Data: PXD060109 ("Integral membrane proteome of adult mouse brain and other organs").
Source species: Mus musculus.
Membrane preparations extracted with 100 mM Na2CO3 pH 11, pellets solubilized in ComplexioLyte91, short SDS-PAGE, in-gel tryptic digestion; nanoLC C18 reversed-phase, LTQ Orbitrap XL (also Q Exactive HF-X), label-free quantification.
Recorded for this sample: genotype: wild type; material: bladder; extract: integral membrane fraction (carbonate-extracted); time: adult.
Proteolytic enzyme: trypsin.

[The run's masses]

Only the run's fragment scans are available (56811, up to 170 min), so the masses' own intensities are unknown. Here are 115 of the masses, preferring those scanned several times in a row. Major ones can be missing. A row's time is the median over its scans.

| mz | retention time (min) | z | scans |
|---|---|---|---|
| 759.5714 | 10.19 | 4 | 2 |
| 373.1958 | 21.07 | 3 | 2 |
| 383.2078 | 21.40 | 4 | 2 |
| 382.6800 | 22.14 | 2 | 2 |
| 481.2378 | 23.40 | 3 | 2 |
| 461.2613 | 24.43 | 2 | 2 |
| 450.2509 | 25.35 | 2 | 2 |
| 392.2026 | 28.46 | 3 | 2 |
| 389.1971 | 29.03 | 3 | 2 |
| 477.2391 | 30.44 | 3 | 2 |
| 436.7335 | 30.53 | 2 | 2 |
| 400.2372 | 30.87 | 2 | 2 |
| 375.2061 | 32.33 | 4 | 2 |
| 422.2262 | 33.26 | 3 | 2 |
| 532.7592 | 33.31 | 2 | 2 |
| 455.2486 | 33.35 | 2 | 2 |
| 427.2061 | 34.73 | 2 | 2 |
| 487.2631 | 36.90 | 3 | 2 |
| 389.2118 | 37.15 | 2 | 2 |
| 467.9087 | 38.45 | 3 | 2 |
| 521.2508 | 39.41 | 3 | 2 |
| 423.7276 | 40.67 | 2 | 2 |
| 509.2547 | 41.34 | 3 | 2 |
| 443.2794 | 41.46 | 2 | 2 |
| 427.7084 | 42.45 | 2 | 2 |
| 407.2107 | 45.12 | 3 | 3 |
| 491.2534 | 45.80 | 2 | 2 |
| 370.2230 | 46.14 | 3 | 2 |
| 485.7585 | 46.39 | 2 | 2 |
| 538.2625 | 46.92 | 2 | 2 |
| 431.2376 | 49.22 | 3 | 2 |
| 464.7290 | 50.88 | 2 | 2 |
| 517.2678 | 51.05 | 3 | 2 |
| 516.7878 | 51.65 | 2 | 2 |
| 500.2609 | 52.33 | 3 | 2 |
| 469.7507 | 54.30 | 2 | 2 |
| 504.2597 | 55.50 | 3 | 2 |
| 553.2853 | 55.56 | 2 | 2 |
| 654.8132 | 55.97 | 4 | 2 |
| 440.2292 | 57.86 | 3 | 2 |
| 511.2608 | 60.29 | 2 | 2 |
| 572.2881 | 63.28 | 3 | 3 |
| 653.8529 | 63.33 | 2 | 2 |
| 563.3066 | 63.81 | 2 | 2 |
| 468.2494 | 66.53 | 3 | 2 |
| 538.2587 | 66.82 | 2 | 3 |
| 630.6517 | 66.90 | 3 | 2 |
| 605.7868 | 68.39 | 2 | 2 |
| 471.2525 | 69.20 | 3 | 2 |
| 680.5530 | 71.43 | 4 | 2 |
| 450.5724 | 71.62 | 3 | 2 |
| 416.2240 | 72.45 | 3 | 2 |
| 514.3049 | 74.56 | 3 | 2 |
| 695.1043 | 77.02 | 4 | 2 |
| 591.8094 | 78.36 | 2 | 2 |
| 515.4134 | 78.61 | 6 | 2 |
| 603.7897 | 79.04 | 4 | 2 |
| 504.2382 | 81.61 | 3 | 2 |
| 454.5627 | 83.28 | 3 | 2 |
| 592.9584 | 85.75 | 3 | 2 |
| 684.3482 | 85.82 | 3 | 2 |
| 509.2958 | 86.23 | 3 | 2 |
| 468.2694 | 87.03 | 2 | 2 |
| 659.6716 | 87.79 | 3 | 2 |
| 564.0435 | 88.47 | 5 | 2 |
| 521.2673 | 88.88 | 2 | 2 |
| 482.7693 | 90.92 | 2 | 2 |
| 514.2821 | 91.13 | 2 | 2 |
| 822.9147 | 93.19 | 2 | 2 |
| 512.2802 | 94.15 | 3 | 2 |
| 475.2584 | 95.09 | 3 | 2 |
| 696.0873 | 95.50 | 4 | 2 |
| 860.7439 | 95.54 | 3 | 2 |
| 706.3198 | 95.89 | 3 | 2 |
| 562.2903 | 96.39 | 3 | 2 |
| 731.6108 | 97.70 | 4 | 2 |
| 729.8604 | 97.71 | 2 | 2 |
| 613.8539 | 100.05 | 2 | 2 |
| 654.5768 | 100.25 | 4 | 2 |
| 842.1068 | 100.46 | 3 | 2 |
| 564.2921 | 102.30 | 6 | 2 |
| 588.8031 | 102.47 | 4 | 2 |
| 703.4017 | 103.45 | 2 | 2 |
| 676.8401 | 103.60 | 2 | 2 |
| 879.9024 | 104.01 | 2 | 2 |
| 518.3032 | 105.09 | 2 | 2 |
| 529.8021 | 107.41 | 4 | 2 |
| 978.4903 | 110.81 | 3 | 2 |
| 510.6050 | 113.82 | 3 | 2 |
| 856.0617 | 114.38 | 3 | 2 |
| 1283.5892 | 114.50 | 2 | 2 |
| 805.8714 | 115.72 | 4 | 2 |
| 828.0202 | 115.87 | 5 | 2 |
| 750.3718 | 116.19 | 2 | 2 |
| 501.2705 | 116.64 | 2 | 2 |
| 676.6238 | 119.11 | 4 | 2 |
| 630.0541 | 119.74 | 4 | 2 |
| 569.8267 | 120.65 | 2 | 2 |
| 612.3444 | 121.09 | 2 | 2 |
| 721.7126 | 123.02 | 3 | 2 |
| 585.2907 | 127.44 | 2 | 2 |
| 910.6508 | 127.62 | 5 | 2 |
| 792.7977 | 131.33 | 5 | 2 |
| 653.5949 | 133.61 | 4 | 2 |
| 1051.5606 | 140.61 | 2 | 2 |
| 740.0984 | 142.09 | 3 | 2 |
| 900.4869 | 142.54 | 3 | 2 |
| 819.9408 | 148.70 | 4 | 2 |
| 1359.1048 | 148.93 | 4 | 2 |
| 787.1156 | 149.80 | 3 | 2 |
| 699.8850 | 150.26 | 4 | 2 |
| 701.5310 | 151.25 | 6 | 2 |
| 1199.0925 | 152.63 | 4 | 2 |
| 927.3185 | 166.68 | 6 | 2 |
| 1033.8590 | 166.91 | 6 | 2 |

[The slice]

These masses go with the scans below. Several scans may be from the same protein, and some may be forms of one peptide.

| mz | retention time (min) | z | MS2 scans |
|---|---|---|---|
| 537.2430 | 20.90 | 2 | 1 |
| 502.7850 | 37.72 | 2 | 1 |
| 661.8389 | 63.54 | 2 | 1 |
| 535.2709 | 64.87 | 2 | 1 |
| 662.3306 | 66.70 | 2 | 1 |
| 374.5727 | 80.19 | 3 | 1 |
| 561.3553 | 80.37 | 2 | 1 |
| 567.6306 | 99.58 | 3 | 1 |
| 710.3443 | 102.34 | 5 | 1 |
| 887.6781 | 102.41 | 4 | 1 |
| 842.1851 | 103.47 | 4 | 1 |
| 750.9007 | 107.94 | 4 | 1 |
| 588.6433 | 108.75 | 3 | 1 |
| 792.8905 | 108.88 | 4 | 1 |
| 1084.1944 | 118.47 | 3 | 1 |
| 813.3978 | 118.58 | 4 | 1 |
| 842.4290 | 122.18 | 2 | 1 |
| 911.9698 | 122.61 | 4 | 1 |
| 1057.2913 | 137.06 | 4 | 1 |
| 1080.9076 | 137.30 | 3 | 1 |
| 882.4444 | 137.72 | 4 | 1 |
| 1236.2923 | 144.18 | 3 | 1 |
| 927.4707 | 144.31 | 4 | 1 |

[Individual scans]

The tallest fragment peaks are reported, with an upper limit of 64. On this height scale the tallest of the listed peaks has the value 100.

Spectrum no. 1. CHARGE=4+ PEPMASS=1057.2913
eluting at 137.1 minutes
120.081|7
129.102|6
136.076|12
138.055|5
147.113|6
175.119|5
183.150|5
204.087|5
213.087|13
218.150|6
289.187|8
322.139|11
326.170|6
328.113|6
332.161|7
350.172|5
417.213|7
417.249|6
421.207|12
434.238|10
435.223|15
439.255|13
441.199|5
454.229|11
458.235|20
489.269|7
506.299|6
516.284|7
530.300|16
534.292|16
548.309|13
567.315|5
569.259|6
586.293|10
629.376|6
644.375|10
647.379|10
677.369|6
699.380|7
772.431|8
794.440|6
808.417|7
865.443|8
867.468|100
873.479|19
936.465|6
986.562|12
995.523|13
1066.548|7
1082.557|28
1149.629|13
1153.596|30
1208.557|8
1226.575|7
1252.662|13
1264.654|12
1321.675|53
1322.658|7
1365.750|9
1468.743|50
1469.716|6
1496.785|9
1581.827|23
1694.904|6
Best match: YTLSYTAGPQGSPLLDPDIQITGNNIMLVASQPALQGPER [probable, 90%]
Fragment matches: 136.076 Imm-Y | 175.119 y1 | 326.170 internal LDP | 328.113 internal DPD | 434.238 y8^2 | 439.255 internal PLLD | 441.199 internal LDPD | 454.229 internal PDIQ | 458.235 y4 | 567.315 internal PDIQI | 586.293 y5 | 699.380 y6 | 867.468 y8 | 995.523 y9 | 1082.557 y10 | 1153.596 y11 | 1208.557 b12-H2O | 1226.575 b12 | 1252.662 y12 | 1365.750 y13 | 1496.785 y14

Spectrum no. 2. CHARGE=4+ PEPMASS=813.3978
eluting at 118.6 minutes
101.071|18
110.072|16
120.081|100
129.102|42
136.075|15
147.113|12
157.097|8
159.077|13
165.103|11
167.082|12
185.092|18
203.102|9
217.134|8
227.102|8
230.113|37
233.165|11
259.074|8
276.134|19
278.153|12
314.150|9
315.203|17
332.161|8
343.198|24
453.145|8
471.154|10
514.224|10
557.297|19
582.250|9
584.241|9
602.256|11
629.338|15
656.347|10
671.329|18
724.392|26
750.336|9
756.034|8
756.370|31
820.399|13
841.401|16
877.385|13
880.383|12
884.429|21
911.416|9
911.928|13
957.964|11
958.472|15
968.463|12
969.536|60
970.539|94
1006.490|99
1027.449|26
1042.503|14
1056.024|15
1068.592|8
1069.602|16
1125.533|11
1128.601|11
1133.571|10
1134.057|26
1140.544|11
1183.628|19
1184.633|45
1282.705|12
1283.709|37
Best match: DPSPGQPSNFIVPFQEQAWQRPDGQPATR [probable, 90%]
Fragment matches: 101.071 Imm-Q | 120.081 Imm-F | 185.092 a2 | 582.250 b6 | 629.338 y6 | 671.329 y17^3 | 820.399 y14^2 | 880.383 b9 | 884.429 y15^2 | 957.964 y16^2 | 958.472 y16^2+i | 1006.490 y17^2 | 1027.449 b10 | 1056.024 y18^2
Probable co-eluting peptide: TGAIVDVPVGEELLGR, 2+, precursor 812.95. Ions: 159.077 b2 | 230.113 b3 | 343.198 b4 | 969.536 y9 | 1183.628 y11 | 1282.705 y12

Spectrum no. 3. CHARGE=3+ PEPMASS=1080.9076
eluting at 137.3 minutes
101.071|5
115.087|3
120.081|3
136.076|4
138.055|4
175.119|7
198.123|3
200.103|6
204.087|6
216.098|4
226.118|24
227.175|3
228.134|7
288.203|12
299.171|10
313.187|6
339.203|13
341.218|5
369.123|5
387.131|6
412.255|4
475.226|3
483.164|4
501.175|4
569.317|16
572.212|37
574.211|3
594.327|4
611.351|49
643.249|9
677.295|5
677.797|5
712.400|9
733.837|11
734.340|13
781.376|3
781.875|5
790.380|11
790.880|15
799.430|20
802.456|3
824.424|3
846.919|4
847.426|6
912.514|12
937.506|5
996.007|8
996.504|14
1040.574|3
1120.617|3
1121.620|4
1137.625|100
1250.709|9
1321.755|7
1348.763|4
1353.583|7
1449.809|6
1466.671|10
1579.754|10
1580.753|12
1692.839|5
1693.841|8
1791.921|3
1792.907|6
Best match: C[Pyro-carbamidomethyl]AATNAAGTTQSHVLLLVQALPQISTPPEIR [likely, 70%]; alternatively none of these [unlikely, 30%]
Fragment matches: 101.071 Imm-Q | 175.119 y1 | 198.123 internal PQ-CO | 200.103 internal QA | 216.098 internal TN | 226.118 internal PQ | 227.175 internal LL | 228.134 internal VQ | 288.203 y2 | 299.171 internal VQA | 313.187 internal QAL | 339.203 internal LPQ | 341.218 internal LVQ | 369.123 b4-H2O | 387.131 b4 | 412.255 internal LVQA | 483.164 b5-H2O | 501.175 b5 | 569.317 y10^2 | 572.212 b6 | 594.327 y5-NH3 | 611.351 y5 | 643.249 b7 | 677.295 b14^2 | 677.797 b14^2+i | 712.400 y6 | 733.837 b15^2 | 734.340 b15^2+i | 781.376 b16-H2O^2 | 781.875 b16-H2O^2+i | 790.380 b16^2 | 790.880 b16^2+i | 799.430 y7 | 846.919 b17^2 | 847.426 b17^2+i | 912.514 y8 | 996.007 b20^2 | 996.504 b20^2+i | 1040.574 y9 | 1137.625 y10 | 1250.709 y11 | 1321.755 y12 | 1353.583 b14 | 1449.809 y13 | 1466.671 b15 | 1579.754 b16 | 1580.753 b16+i | 1692.839 b17 | 1693.841 b17+i

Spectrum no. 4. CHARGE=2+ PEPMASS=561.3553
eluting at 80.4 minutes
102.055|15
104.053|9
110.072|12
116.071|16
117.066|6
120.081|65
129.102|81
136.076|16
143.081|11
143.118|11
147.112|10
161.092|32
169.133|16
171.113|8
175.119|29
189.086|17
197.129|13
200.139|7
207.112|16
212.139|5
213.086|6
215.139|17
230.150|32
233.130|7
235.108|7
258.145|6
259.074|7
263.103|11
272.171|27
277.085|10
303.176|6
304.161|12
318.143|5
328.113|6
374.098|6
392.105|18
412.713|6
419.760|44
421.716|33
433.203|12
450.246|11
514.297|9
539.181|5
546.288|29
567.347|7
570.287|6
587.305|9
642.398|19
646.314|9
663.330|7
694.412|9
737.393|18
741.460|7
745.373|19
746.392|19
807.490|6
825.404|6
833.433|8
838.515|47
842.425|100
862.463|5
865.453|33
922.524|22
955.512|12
Best match: LGIPVKLEPR [confident, 99%]
Fragment matches: 102.055 Imm-E | 143.118 a2 | 171.113 b2 | 175.119 y1 | 272.171 y2 | 419.760 y7^2 | 514.297 y4 | 642.398 y5 | 741.460 y6 | 838.515 y7

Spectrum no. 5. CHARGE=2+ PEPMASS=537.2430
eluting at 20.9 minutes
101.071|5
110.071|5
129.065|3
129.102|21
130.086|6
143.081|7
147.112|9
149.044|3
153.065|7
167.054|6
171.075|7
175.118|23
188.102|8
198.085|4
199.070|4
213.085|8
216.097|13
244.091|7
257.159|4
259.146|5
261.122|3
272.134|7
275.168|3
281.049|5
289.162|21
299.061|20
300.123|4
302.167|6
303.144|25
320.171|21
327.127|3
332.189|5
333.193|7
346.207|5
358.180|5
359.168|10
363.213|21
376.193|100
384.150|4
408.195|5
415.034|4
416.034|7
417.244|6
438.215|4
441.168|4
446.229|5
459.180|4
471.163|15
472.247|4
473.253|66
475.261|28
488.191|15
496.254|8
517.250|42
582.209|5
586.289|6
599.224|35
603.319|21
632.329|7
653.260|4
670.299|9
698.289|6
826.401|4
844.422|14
Best match: YRC[Trioxidation]QVSNR [probable, 90%]
Fragment matches: 101.071 Imm-Q | 175.118 y1 | 272.134 y2-NH3 | 289.162 y2 | 302.167 y5^2 | 303.144 b2-NH3 | 320.171 b2 | 358.180 y3-H2O | 359.168 y3-NH3 | 376.193 y3 | 471.163 b3 | 475.261 y4 | 586.289 y5-NH3 | 599.224 b4 | 603.319 y5 | 670.299 a5 | 698.289 b5

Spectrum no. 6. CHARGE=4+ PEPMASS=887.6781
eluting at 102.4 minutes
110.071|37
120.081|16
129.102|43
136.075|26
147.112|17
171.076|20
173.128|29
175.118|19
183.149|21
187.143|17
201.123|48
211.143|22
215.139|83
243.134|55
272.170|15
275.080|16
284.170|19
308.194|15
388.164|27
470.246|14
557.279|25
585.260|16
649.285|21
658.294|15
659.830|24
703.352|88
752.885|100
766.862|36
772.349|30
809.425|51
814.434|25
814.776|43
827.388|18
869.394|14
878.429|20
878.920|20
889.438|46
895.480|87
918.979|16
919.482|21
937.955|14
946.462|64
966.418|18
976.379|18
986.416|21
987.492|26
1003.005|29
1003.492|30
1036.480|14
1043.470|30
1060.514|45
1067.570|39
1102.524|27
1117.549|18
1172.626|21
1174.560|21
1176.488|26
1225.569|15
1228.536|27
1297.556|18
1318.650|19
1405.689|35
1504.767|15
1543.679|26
Best match: IESSSSHVSEGQSLDLNC[Carbamidomethyl]LVSGQTHPQISWHK [confident, 99%]
Fragment matches: 110.071 Imm-H | 129.102 y1-H2O | 147.112 y1 | 173.128 internal SL-CO | 201.123 internal SL | 215.139 a2 | 243.134 b2 | 275.080 internal NC[Carbamidomethyl] | 284.170 y2 | 388.164 internal LNC[Carbamidomethyl] | 470.246 y3 | 557.279 y4 | 649.285 b13-H2O^2 | 658.294 b13^2 | 659.830 y11^2 | 703.352 y12^2 | 752.885 y13^2 | 772.349 b15^2 | 809.425 y14^2 | 827.388 b8 | 889.438 y15^2 | 895.480 y7 | 937.955 y16-NH3^2 | 946.462 y16^2 | 1003.005 y17^2 | 1043.470 b10 | 1060.514 y18^2 | 1102.524 y30^3 | 1228.536 b12 | 1297.556 b13-H2O | 1318.650 y11 | 1405.689 y12 | 1504.767 y13 | 1543.679 b15

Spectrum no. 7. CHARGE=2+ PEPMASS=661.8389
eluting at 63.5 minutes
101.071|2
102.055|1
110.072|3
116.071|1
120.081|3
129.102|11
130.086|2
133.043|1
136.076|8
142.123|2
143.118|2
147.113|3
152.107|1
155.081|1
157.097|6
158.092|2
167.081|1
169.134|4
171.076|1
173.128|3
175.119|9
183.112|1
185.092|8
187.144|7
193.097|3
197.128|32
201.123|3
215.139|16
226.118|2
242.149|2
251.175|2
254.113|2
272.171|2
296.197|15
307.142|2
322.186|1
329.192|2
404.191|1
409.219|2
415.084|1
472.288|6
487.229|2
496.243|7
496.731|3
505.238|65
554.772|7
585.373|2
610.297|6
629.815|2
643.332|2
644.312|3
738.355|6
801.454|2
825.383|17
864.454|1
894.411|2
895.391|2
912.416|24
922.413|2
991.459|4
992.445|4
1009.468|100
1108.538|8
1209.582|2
Best match: LTVPSSQNSSFR [confident, 99%]
Fragment matches: 101.071 Imm-Q | 120.081 Imm-F | 157.097 internal PS-CO | 158.092 y1-NH3 | 167.081 internal PS-H2O | 173.128 internal TV-CO | 175.119 y1 | 183.112 internal TV-H2O | 185.092 internal PS | 187.144 a2 | 197.128 b2-H2O | 201.123 internal TV | 215.139 b2 | 296.197 b3-H2O | 322.186 y2 | 404.191 y7-H2O^2 | 409.219 y3 | 505.238 y9^2 | 554.772 y10^2 | 610.297 y5 | 738.355 y6 | 825.383 y7 | 894.411 y8-H2O | 895.391 y8-NH3 | 912.416 y8 | 991.459 y9-H2O | 992.445 y9-NH3 | 1009.468 y9 | 1108.538 y10 | 1209.582 y11

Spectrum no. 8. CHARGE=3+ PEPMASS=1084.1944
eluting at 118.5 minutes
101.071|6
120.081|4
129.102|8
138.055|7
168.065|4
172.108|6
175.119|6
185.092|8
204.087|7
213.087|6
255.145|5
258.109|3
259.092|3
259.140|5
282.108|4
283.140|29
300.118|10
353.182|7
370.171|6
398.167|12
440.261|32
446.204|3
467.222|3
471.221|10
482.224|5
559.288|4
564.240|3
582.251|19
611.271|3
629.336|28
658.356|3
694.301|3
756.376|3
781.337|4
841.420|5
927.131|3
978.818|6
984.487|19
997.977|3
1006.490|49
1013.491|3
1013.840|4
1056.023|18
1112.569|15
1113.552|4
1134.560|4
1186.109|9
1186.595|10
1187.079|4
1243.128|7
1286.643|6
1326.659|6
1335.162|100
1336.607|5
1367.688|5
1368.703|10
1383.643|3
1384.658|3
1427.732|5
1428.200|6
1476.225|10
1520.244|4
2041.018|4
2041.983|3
The same neutral mass as scan 2, at another charge and at about the same time. Shared peaks include scan 2's b6, y6, y17^2 and y18^2.
Best match: DPSPGQPSNFIVPFQEQAWQRPDGQPATR [probable, 90%]
Fragment matches: 101.071 Imm-Q | 120.081 Imm-F | 175.119 y1 | 185.092 a2 | 213.087 b2 | 258.109 internal QE | 259.140 y2-NH3 | 282.108 b3-H2O | 283.140 internal PGQ | 300.118 b3 | 370.171 internal SPGQ | 398.167 internal PDGQ | 446.204 internal PSNF | 467.222 internal PSPGQ | 559.288 internal PSNFI | 564.240 b6-H2O | 582.251 b6 | 629.336 y6 | 658.356 internal PSNFIV | 841.420 y8 | 984.487 y26^3 | 997.977 y17-NH3^2 | 1006.490 y17^2 | 1056.023 y18^2 | 1112.569 y19^2 | 1186.109 y20^2 | 1243.128 y21^2 | 1286.643 y22^2 | 1326.659 y23-NH3^2 | 1335.162 y23^2 | 1476.225 y26^2

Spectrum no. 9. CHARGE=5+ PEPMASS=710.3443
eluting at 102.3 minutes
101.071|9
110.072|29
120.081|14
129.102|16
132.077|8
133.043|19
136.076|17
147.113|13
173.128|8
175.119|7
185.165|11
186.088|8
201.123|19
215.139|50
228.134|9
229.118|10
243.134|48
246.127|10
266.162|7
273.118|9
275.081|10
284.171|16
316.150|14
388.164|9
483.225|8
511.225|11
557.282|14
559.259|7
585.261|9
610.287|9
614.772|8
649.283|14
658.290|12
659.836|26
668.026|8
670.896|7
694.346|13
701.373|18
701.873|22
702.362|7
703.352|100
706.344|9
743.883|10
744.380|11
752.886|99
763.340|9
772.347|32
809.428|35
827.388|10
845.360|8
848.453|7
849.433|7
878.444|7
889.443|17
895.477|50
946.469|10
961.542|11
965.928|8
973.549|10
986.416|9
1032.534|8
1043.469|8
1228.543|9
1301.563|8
Same neutral mass as scan 6, at another charge and at about the same time. Recurring here: scan 6's y4, y7, y11^2, y12^2, y13^2, y14^2, y15^2 and y16^2.
Best match: IESSSSHVSEGQSLDLNC[Carbamidomethyl]LVSGQTHPQISWHK [confident, 99%]
Fragment matches: 101.071 Imm-Q | 110.072 Imm-H | 129.102 y1-H2O | 133.043 Imm-C(cam) | 147.113 y1 | 173.128 internal SL-CO | 186.088 internal GQ | 201.123 internal SL | 215.139 a2 | 228.134 internal LN | 229.118 internal LD | 243.134 b2 | 266.162 y2-H2O | 273.118 internal GQS | 275.081 internal NC[Carbamidomethyl] | 284.171 y2 | 316.150 internal VSE | 388.164 internal LNC[Carbamidomethyl] | 557.282 y4 | 614.772 b12^2 | 649.283 b13-H2O^2 | 658.290 b13^2 | 659.836 y11^2 | 694.346 y12-H2O^2 | 703.352 y12^2 | 743.883 y13-H2O^2 | 744.380 y13-NH3^2 | 752.886 y13^2 | 763.340 b15-H2O^2 | 772.347 b15^2 | 809.428 y14^2 | 827.388 b8 | 878.444 y7-NH3 | 889.443 y15^2 | 895.477 y7 | 946.469 y16^2 | 965.928 b18^2 | 1032.534 y8 | 1043.469 b10 | 1228.543 b12

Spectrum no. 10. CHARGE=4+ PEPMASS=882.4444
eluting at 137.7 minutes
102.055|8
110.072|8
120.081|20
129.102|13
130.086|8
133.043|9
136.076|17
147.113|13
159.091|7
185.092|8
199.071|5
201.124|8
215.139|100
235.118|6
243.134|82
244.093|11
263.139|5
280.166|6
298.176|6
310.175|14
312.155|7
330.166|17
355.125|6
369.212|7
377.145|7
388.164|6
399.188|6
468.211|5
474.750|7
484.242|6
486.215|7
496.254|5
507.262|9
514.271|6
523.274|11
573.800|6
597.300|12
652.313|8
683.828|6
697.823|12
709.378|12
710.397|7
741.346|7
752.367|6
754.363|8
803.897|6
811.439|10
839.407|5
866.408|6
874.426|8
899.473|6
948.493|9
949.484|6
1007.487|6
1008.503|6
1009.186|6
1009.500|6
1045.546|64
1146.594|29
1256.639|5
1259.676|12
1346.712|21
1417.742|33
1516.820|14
Best match: IESSSPSLAN[Deamidated]GHTLDLNC[Carbamidomethyl]LVASLTPHTITWYK [likely, 80%]; alternatively IESSSPSLANGHTLDLN[Deamidated]C[Carbamidomethyl]LVASLTPHTITWYK [unlikely, 15%]
Same sequence; the site is what is uncertain.
Fragment matches, assuming the first: 102.055 Imm-E | 110.072 Imm-H | 129.102 y1-H2O | 130.086 y1-NH3 | 133.043 Imm-C(cam) | 136.076 Imm-Y | 147.113 y1 | 159.091 Imm-W | 185.092 internal SP | 201.124 internal SL | 215.139 a2 | 235.118 internal PH | 243.134 b2 | 244.093 internal AN[Deamidated]G | 280.166 internal PSL-H2O | 298.176 internal PSL | 310.175 y2 | 312.155 b3-H2O | 330.166 b3 | 369.212 internal PSLA | 388.164 internal LNC[Carbamidomethyl] | 399.188 b4-H2O | 474.750 y7^2 | 484.242 internal PSLAN[Deamidated] | 486.215 b5-H2O | 496.254 y3 | 514.271 y8-H2O^2 | 523.274 y8^2 | 573.800 y9^2 | 597.300 y4 | 709.378 y12^2 | 811.439 y6 | 948.493 y7 | 1045.546 y8 | 1146.594 y9 | 1259.676 y10 | 1346.712 y11 | 1417.742 y12 | 1516.820 y13

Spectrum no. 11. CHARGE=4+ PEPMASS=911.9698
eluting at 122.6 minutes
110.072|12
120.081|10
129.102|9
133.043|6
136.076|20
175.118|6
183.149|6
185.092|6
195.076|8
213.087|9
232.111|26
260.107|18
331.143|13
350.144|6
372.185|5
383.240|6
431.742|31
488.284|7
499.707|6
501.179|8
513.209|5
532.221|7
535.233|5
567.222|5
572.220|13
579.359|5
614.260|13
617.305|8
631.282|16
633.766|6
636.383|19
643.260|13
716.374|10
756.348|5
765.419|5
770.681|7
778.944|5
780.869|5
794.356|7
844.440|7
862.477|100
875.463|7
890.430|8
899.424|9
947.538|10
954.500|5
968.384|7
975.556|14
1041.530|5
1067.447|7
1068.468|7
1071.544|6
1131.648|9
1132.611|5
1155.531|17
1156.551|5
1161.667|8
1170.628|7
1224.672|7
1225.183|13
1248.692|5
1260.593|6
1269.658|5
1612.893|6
Best match: C[Carbamidomethyl]VASNVYGM[Oxidation]AQSVVNLSVHGPPTVSVLPEGPVHVK [probable, 90%]
Fragment matches: 110.072 Imm-H | 129.102 y1-H2O | 133.043 a1 | 136.076 Imm-Y | 232.111 a2 | 260.107 b2 | 331.143 b3 | 372.185 internal VASN | 383.240 y3 | 431.742 y8^2 | 488.284 y9^2 | 532.221 b5 | 579.359 y5 | 614.260 b6-NH3 | 617.305 internal PEGPVH | 631.282 b6 | 636.383 y6 | 765.419 y7 | 794.356 b7 | 862.477 y8 | 975.556 y9 | 1131.648 y22^2 | 1161.667 y11 | 1224.672 y24^2 | 1225.183 y24^2+i | 1612.893 y16

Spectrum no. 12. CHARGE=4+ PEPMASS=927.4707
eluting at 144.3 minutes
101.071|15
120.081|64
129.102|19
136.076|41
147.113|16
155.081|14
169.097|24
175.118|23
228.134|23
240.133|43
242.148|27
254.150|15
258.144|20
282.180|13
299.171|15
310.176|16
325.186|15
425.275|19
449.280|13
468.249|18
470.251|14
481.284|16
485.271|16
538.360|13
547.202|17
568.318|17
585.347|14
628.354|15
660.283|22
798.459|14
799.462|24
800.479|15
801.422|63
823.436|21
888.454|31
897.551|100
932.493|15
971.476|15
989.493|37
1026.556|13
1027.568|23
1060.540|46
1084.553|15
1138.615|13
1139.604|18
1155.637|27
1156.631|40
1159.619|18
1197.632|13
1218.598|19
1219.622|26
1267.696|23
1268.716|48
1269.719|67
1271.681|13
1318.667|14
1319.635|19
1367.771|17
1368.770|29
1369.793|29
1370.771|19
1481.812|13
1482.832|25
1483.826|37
Best match: SENTDIPTLLIPAITAADAGFYLC[Carbamidomethyl]VATSPTGTAQAR [probable, 90%]
Fragment matches: 101.071 Imm-Q | 120.081 Imm-F | 136.076 Imm-Y | 175.118 y1 | 282.180 internal IPA | 425.275 internal IPTL | 538.360 internal PTLLI | 547.202 b5 | 660.283 b6 | 801.422 y8 | 888.454 y9 | 971.476 b9 | 989.493 y10 | 1060.540 y11 | 1084.553 b10 | 1159.619 y12 | 1197.632 b11 | 1319.635 y13

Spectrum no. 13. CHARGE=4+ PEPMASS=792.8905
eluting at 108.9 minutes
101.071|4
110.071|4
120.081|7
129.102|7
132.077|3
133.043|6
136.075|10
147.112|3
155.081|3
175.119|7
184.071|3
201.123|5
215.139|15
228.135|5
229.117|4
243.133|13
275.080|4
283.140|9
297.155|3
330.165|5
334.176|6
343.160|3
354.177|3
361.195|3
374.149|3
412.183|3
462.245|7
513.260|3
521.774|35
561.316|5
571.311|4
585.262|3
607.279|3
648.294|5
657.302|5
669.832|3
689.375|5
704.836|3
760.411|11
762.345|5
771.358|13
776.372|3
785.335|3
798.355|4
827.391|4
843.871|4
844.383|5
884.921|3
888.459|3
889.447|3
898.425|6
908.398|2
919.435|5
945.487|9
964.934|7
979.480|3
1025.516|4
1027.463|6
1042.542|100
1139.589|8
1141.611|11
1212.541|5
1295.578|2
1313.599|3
Best match: IESSSSHVAEGQTLDLNC[Carbamidomethyl]VVPGQAQVTWR [confident, 99%]
Fragment matches: 101.071 Imm-Q | 110.071 Imm-H | 133.043 Imm-C(cam) | 155.081 internal PG | 175.119 y1 | 201.123 internal VT | 215.139 a2 | 228.135 internal LN | 229.117 internal LD | 243.133 b2 | 275.080 internal NC[Carbamidomethyl] | 283.140 internal PGQ | 330.165 b3 | 343.160 internal DLN | 354.177 internal PGQA | 361.195 y2 | 374.149 internal NC[Carbamidomethyl]V | 462.245 y3 | 513.260 y9-NH3^2 | 521.774 y9^2 | 561.316 y4 | 571.311 y10^2 | 648.294 b13-H2O^2 | 657.302 b13^2 | 689.375 y5 | 704.836 b14-H2O^2 | 760.411 y6 | 762.345 b15-H2O^2 | 771.358 b15^2 | 827.391 b8 | 884.921 b17^2 | 888.459 y7 | 898.425 b9 | 945.487 y8 | 964.934 b18^2 | 1025.516 y9-NH3 | 1027.463 b10 | 1042.542 y9 | 1141.611 y10 | 1212.541 b12 | 1295.578 b13-H2O | 1313.599 b13

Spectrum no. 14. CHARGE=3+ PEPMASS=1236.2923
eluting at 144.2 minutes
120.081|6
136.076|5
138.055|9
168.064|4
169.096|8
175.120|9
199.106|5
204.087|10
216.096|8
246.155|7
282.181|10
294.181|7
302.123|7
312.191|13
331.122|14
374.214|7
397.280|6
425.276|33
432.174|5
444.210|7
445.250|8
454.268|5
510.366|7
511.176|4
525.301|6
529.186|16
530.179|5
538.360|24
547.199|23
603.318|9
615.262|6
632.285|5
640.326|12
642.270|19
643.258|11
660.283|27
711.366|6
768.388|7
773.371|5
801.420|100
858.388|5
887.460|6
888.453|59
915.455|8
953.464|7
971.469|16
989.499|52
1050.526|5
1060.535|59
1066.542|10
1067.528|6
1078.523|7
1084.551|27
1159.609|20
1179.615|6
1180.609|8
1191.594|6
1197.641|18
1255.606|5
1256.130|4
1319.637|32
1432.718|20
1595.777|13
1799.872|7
The same neutral mass as scan 12, in a different charge state and at about the same time. Recurring here: that scan's b11, y1, y8, y9, y10, y11, y12 and y13.
Best match: SENTDIPTLLIPAITAADAGFYLC[Carbamidomethyl]VATSPTGTAQAR [confident, 99%]
Fragment matches: 120.081 Imm-F | 136.076 Imm-Y | 169.096 internal PA | 175.120 y1 | 199.106 internal PT | 216.096 internal NT | 246.155 y2 | 282.181 internal IPA | 294.181 internal IPT-H2O | 312.191 internal IPT | 331.122 b3 | 374.214 y3 | 425.276 internal IPTL | 432.174 b4 | 444.210 internal NTDI | 445.250 y4 | 454.268 internal PAITA | 525.301 internal PAITAA | 529.186 b5-H2O | 530.179 b5-NH3 | 538.360 internal PTLLI | 547.199 b5 | 603.318 y6 | 632.285 a6 | 642.270 b6-H2O | 643.258 b6-NH3 | 660.283 b6 | 801.420 y8 | 858.388 b8 | 888.453 y9 | 953.464 b9-H2O | 971.469 b9 | 989.499 y10 | 1060.535 y11 | 1066.542 b10-H2O | 1067.528 b10-NH3 | 1084.551 b10 | 1159.609 y12 | 1179.615 b11-H2O | 1180.609 b11-NH3 | 1197.641 b11 | 1255.606 y25^2 | 1319.637 y13 | 1432.718 y14 | 1595.777 y15 | 1799.872 y17

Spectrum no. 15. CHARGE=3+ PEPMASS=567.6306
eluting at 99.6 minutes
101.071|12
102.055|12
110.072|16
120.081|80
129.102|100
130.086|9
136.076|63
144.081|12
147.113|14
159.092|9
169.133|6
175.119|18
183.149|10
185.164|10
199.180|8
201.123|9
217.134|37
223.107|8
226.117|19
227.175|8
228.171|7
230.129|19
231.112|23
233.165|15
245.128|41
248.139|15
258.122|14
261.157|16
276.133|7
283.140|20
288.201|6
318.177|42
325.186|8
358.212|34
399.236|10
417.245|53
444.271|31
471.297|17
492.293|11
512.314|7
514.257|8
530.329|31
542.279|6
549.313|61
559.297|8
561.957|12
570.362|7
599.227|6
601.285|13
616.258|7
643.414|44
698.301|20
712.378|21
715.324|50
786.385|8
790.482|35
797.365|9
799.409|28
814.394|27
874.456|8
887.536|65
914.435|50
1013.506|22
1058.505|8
Best match: QFLGNKVDSYGGFLR [confident, 99%]
Fragment matches: 101.071 a1 | 120.081 Imm-F | 136.076 Imm-Y | 175.119 y1 | 248.139 a2 | 258.122 b2-H2O | 276.133 b2 | 288.201 y2 | 399.236 internal GNKV | 492.293 y4 | 542.279 b5-H2O | 549.313 y5 | 561.957 prec-NH3^3 | 712.378 y6 | 799.409 y7 | 914.435 y8 | 1013.506 y9
Probable co-eluting peptide: VKEDENVPFLLVGNK, 3+, precursor 567.65. Ions: 147.113 y1 | 228.171 b2 | 261.157 y2 | 318.177 y3 | 417.245 y4 | 530.329 y5 | 601.285 b5 | 643.414 y6 | 715.324 b6 | 790.482 y7 | 814.394 b7 | 887.536 y8

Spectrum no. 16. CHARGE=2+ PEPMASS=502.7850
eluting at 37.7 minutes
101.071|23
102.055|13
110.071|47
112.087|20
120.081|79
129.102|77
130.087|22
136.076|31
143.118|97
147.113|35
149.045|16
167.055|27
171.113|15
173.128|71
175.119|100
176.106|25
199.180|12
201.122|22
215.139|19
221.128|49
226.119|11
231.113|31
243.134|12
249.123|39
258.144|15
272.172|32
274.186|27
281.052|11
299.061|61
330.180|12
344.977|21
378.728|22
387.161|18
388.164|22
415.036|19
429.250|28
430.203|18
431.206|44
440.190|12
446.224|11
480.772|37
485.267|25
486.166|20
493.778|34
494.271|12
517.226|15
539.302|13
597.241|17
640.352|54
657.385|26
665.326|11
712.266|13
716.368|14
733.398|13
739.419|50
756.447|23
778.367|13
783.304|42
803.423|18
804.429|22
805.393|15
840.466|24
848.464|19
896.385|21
Best match: FTVTQRPR [confident, 99%]
Fragment matches: 101.071 Imm-Q | 112.087 Imm-R-NH3 | 120.081 Imm-F | 175.119 y1 | 221.128 a2 | 231.113 b2-H2O | 249.123 b2 | 272.172 y2 | 330.180 b3-H2O | 378.728 y6^2 | 429.250 y7^2 | 493.778 prec-H2O^2 | 494.271 prec-NH3^2 | 539.302 y4-NH3 | 640.352 y5-NH3 | 657.385 y5 | 716.368 b6-NH3 | 733.398 b6 | 739.419 y6-NH3 | 756.447 y6 | 840.466 y7-NH3

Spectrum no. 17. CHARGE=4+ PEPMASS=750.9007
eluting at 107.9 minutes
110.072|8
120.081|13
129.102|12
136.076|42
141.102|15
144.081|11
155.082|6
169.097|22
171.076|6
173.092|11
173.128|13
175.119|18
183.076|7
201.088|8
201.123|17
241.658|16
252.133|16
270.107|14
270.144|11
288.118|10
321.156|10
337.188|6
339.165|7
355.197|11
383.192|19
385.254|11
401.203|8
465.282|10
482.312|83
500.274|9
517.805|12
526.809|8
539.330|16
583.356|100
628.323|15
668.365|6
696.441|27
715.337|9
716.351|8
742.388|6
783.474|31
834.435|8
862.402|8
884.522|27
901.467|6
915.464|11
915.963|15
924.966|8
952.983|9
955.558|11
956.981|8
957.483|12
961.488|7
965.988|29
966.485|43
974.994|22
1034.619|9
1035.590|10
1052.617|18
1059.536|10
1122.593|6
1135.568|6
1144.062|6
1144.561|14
Best match: EASIVVSVLHSPHSGPSYTPATSITPPIR [confident, 99%]
Fragment matches: 110.072 Imm-H | 136.076 Imm-Y | 141.102 internal PA-CO | 155.082 internal GP | 169.097 internal PA | 173.092 a2 | 173.128 internal SI-CO | 175.119 y1 | 183.076 b2-H2O | 201.088 b2 | 201.123 internal SI | 241.658 y4^2 | 252.133 internal TPA-H2O | 270.107 b3-H2O | 270.144 internal TPA | 288.118 b3 | 383.192 b4-H2O | 385.254 y3 | 401.203 b4 | 465.282 y4-NH3 | 482.312 y4 | 500.274 b5 | 517.805 y10-H2O^2 | 526.809 y10^2 | 583.356 y5 | 668.365 b7-H2O | 696.441 y6 | 742.388 y14-NH3^2 | 783.474 y7 | 834.435 y24^3 | 884.522 y8 | 915.464 b18-H2O^2 | 915.963 b18-H2O^2+i | 955.558 y9 | 965.988 b19-H2O^2 | 966.485 b19-H2O^2+i | 974.994 b19^2 | 1035.590 b10 | 1052.617 y10 | 1144.062 b23-H2O^2 | 1144.561 b23-H2O^2+i

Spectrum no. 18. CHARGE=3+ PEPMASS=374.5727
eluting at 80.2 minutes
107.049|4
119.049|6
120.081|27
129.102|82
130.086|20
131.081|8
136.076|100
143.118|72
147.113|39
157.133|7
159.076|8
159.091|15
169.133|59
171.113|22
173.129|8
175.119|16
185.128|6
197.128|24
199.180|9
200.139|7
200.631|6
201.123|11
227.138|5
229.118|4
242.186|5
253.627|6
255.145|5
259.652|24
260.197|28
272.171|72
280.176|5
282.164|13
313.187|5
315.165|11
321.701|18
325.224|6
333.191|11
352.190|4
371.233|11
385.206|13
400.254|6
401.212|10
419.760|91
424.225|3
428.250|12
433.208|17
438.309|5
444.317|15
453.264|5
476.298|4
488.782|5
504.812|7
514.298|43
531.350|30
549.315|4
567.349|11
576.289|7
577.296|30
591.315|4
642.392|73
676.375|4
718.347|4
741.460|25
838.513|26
The same neutral mass as scan 4, in a different charge state and at about the same time. Recurring here: that scan's b2, y1, y2, y4, y5, y6, y7 and y7^2.
Best match: LGIPVKLEPR [confident, 99%]
Fragment matches: 143.118 a2 | 169.133 internal PV-CO | 171.113 b2 | 175.119 y1 | 197.128 internal PV | 242.186 internal KL | 255.145 y2-NH3 | 272.171 y2 | 280.176 y7^3 | 313.187 y5-NH3^2 | 321.701 y5^2 | 325.224 internal PVK | 371.233 y6^2 | 401.212 y3 | 419.760 y7^2 | 438.309 internal IPVK | 476.298 y8^2 | 504.812 y9^2 | 514.298 y4 | 567.349 internal PVKLE | 642.392 y5 | 741.460 y6 | 838.513 y7
Probable co-eluting peptide: AKDLYSALIK, 3+, precursor 374.56. Ions: 147.113 y1 | 200.139 b2 | 260.197 y2 | 315.165 b3 | 428.250 b4 | 444.317 y4 | 531.350 y5 | 591.315 b5

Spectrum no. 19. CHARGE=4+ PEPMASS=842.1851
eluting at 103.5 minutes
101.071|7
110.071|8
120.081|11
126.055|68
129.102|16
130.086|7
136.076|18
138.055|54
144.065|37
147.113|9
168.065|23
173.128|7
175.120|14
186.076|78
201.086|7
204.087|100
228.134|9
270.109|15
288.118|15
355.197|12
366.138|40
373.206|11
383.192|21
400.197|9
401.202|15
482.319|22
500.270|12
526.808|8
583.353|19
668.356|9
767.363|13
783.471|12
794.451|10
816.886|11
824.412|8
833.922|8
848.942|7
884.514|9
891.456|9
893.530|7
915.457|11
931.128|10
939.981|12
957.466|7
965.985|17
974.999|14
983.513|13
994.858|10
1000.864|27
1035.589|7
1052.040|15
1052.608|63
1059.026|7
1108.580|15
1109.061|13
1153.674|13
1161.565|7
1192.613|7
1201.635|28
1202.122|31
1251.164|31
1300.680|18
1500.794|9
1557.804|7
Best match: EASIVVSVLHSPHSGPSYTPATSITPPIR, carrying O-linked sugar of composition HexNAc1Hex1 (+365.132 Da) at an undetermined site [probable, 90%]
Fragment matches: 110.071 Imm-H | 136.076 Imm-Y | 138.055 HexNAc fragment | 144.065 HexNAc fragment | 168.065 HexNAc-2H2O | 175.120 y1 | 186.076 HexNAc-H2O | 201.086 b2 | 204.087 HexNAc | 270.109 b3-H2O | 288.118 b3 | 366.138 HexHexNAc | 373.206 a4 | 383.192 b4-H2O | 401.202 b4 | 500.270 b5 | 526.808 y10^2 | 583.353 y5 | 668.356 b7-H2O | 783.471 y7 | 833.922 b17-H2O^2 | 884.514 y8 | 891.456 y17^2 | 915.457 b18-H2O^2 | 939.981 y18^2 | 965.985 b19-H2O^2 | 974.999 b19^2 | 983.513 y19^2 | 1000.864 Y0^3 | 1035.589 b10 | 1052.040 y20^2 | 1052.608 y10 | 1059.026 b21^2 | 1108.580 y21^2 | 1153.674 y11 | 1192.613 y23-H2O^2 | 1201.635 y23^2 | 1251.164 y24^2 | 1300.680 y25^2 | 1500.794 b15 | 1557.804 y15

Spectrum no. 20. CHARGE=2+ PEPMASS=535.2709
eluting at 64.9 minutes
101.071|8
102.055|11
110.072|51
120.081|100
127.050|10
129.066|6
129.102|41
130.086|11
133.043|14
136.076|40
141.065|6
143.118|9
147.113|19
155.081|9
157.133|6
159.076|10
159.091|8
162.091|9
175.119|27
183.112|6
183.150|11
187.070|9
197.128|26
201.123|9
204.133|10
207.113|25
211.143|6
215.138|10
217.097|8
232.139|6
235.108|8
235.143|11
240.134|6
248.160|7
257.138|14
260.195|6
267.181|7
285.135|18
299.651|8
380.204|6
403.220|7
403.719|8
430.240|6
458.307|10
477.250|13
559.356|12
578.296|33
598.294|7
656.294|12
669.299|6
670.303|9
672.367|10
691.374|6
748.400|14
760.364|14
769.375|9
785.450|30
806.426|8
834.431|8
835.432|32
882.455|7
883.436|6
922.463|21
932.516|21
Best match: FSSGITGC[Carbamidomethyl]IK [confident, 99%]
Fragment matches: 120.081 Imm-F | 129.102 y1-H2O | 130.086 y1-NH3 | 133.043 Imm-C(cam) | 147.113 y1 | 207.113 a2 | 217.097 b2-H2O | 235.108 b2 | 260.195 y2 | 477.250 y4 | 578.296 y5 | 691.374 y6 | 748.400 y7 | 835.432 y8 | 922.463 y9
Probable co-eluting peptide: HFLIETGPR, 2+, precursor 535.29. Ions: 175.119 y1 | 285.135 b2 | 430.240 y4 | 672.367 y6 | 785.450 y7 | 932.516 y8

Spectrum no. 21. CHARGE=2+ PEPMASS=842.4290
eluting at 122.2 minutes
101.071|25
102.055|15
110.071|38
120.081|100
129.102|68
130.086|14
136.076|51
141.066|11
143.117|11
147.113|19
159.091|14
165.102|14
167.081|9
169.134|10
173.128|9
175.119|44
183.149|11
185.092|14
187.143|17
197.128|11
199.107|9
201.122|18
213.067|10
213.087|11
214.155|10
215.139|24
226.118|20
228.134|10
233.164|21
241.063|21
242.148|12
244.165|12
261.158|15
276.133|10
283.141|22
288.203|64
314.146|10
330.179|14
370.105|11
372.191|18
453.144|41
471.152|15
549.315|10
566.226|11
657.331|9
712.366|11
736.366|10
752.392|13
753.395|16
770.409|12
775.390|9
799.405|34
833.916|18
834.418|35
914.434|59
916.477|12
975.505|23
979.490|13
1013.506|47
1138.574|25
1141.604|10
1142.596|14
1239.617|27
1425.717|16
Relative to scan 15, this peptide measures about 17.03 Da lighter. The peaks in common include scan 15's y1, y2, y5, y6, y7, y8 and y9.
Best match: [Gln->pyro-Glu]-QFLGNKVDSYGGFLR [confident, 99%]
Fragment matches: 101.071 Imm-Q | 120.081 Imm-F | 136.076 Imm-Y | 175.119 y1 | 288.203 y2 | 372.191 b3 | 549.315 y5 | 712.366 y6 | 753.395 b7-NH3 | 770.409 b7 | 799.405 y7 | 833.916 prec-NH3^2 | 834.418 prec-NH3^2+i | 914.434 y8 | 1013.506 y9 | 1141.604 y10

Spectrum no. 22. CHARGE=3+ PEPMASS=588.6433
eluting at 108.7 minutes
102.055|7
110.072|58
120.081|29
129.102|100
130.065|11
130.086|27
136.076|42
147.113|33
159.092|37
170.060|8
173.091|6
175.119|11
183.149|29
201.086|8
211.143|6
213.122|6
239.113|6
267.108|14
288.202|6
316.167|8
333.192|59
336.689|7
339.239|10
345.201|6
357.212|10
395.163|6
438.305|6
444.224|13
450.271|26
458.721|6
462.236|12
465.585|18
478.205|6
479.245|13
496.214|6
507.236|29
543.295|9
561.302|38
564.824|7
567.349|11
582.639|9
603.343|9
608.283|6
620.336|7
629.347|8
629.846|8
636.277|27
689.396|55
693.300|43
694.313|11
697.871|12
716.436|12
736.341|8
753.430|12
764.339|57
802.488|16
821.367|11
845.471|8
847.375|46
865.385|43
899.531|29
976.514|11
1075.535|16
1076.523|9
Best match: C[Pyro-carbamidomethyl]LIHEGATPIKVEWK [likely, 70%]; alternatively none of these [unlikely, 30%]
Fragment matches: 102.055 Imm-E | 110.072 Imm-H | 129.102 y1-H2O | 130.086 y1-NH3 | 147.113 y1 | 159.092 Imm-W | 173.091 internal AT | 183.149 internal PI-CO | 211.143 internal PI | 239.113 internal HE-CO | 267.108 internal HE | 316.167 y2-NH3 | 333.192 y2 | 336.689 y5-NH3^2 | 339.239 internal PIK | 345.201 y5^2 | 357.212 internal KVE | 395.163 internal HEGA | 438.305 internal PIKV | 444.224 y3-H2O | 450.271 y7^2 | 462.236 y3 | 465.585 y12^3 | 479.245 a4 | 507.236 b4 | 543.295 y4-H2O | 561.302 y4 | 564.824 y10^2 | 567.349 internal PIKVE | 582.639 prec-H2O^3 | 608.283 a5 | 620.336 y11-H2O^2 | 629.347 y11^2 | 629.846 y11^2+i | 636.277 b5 | 689.396 y5 | 693.300 b6 | 697.871 y12^2 | 736.341 a7 | 753.430 internal PIKVEW | 764.339 b7 | 802.488 y6 | 847.375 b8-H2O | 865.385 b8 | 899.531 y7 | 1075.535 b10

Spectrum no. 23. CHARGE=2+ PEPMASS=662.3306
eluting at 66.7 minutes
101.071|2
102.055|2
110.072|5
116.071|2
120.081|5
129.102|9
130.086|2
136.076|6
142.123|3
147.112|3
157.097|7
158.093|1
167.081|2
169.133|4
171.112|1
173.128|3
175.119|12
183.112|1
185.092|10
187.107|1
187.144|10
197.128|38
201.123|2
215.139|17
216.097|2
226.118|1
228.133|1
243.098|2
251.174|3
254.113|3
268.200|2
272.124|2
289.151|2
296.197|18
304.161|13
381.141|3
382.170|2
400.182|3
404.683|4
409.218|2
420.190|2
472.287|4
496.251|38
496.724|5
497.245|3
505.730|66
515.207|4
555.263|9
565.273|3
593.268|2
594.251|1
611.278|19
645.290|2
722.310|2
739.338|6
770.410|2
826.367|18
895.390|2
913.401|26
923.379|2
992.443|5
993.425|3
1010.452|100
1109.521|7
Against scan 7, the neutral mass is about 0.98 Da heavier. The peaks in common include scan 7's b2, y1 and y3. Shifted by that mass: that scan's y5 to 611.278, y6 to 739.338, y7 to 826.367, y8 to 913.401, y9 to 1010.452.
Best match: LTVPSSQN[Deamidated]SSFR [confident, 99%]
Fragment matches: 101.071 Imm-Q | 120.081 Imm-F | 157.097 internal PS-CO | 158.093 y1-NH3 | 167.081 internal PS-H2O | 173.128 internal TV-CO | 175.119 y1 | 183.112 internal TV-H2O | 185.092 internal PS | 187.144 a2 | 197.128 b2-H2O | 201.123 internal TV | 215.139 b2 | 216.097 internal SQ | 254.113 internal PSS-H2O | 272.124 internal PSS | 296.197 b3-H2O | 400.182 internal PSSQ | 404.683 y7-H2O^2 | 409.218 y3 | 496.251 y4 | 496.724 y9-H2O^2 | 505.730 y9^2 | 515.207 internal PSSQN[Deamidated] | 555.263 y10^2 | 593.268 y5-H2O | 594.251 y5-NH3 | 611.278 y5 | 722.310 y6-NH3 | 739.338 y6 | 826.367 y7 | 895.390 y8-H2O | 913.401 y8 | 992.443 y9-H2O | 993.425 y9-NH3 | 1010.452 y9 | 1109.521 y10

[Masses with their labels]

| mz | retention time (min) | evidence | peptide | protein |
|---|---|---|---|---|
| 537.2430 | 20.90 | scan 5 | YRC[Trioxidation]QVSNR | Hspg2 |
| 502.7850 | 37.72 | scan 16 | FTVTQRPR | Hspg2 |
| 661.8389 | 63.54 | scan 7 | LTVPSSQNSSFR | Hspg2 |
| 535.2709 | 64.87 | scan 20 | FSSGITGC[Carbamidomethyl]IK | Hspg2 |
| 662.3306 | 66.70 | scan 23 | LTVPSSQN[Deamidated]SSFR | Hspg2 |
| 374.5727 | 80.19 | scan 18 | LGIPVKLEPR | Hspg2 |
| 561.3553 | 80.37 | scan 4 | LGIPVKLEPR | Hspg2 |
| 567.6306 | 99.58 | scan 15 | QFLGNKVDSYGGFLR | Hspg2 |
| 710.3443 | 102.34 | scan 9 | IESSSSHVSEGQSLDLNC[Carbamidomethyl]LVSGQTHPQISWHK | Hspg2 |
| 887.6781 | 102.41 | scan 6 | IESSSSHVSEGQSLDLNC[Carbamidomethyl]LVSGQTHPQISWHK | Hspg2 |
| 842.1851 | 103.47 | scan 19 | EASIVVSVLHSPHSGPSYTPATSITPPIR with O-linked sugar of composition HexNAc1Hex1 (+365.132 Da); the site is not settled | Hspg2 |
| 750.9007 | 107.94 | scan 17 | EASIVVSVLHSPHSGPSYTPATSITPPIR | Hspg2 |
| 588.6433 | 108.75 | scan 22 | C[Pyro-carbamidomethyl]LIHEGATPIKVEWK (uncertain) | Hspg2, if the peptide is right |
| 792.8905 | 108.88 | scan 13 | IESSSSHVAEGQTLDLNC[Carbamidomethyl]VVPGQAQVTWR | Hspg2 |
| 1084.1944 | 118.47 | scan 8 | DPSPGQPSNFIVPFQEQAWQRPDGQPATR | Hspg2 |
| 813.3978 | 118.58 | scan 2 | DPSPGQPSNFIVPFQEQAWQRPDGQPATR | Hspg2 |
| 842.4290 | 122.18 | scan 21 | [Gln->pyro-Glu]-QFLGNKVDSYGGFLR | Hspg2 |
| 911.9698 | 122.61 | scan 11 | C[Carbamidomethyl]VASNVYGM[Oxidation]AQSVVNLSVHGPPTVSVLPEGPVHVK | Hspg2 |
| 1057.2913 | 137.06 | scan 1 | YTLSYTAGPQGSPLLDPDIQITGNNIMLVASQPALQGPER | Hspg2 |
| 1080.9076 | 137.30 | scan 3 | C[Pyro-carbamidomethyl]AATNAAGTTQSHVLLLVQALPQISTPPEIR (uncertain) | Hspg2, if the peptide is right |
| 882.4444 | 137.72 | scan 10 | IESSSPSLAN[Deamidated]GHTLDLNC[Carbamidomethyl]LVASLTPHTITWYK (site uncertain) | Hspg2 |
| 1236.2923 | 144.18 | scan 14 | SENTDIPTLLIPAITAADAGFYLC[Carbamidomethyl]VATSPTGTAQAR | Hspg2 |
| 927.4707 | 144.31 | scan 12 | SENTDIPTLLIPAITAADAGFYLC[Carbamidomethyl]VATSPTGTAQAR | Hspg2 |

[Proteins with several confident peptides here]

- Scans 1, 2, 4, 5, 6, 7, 8, 9, 10, 11, 12, 13, 14, 15, 16, 17, 18, 19, 20, 21 and 23: 14 peptides of Basement membrane-specific heparan sulfate proteoglycan core protein (Hspg2, E9PZ16). These scans cover residues 601-615, 1011-1018, 1046-1074, 1417-1456, 2001-2036, 2126-2183, 2439-2470, 2536-2567, 3004-3015, 3088-3122, 3146-3155, 3359-3366 and 4340-4349 of its 4383 residues. Scans 3 and 22 may belong here too.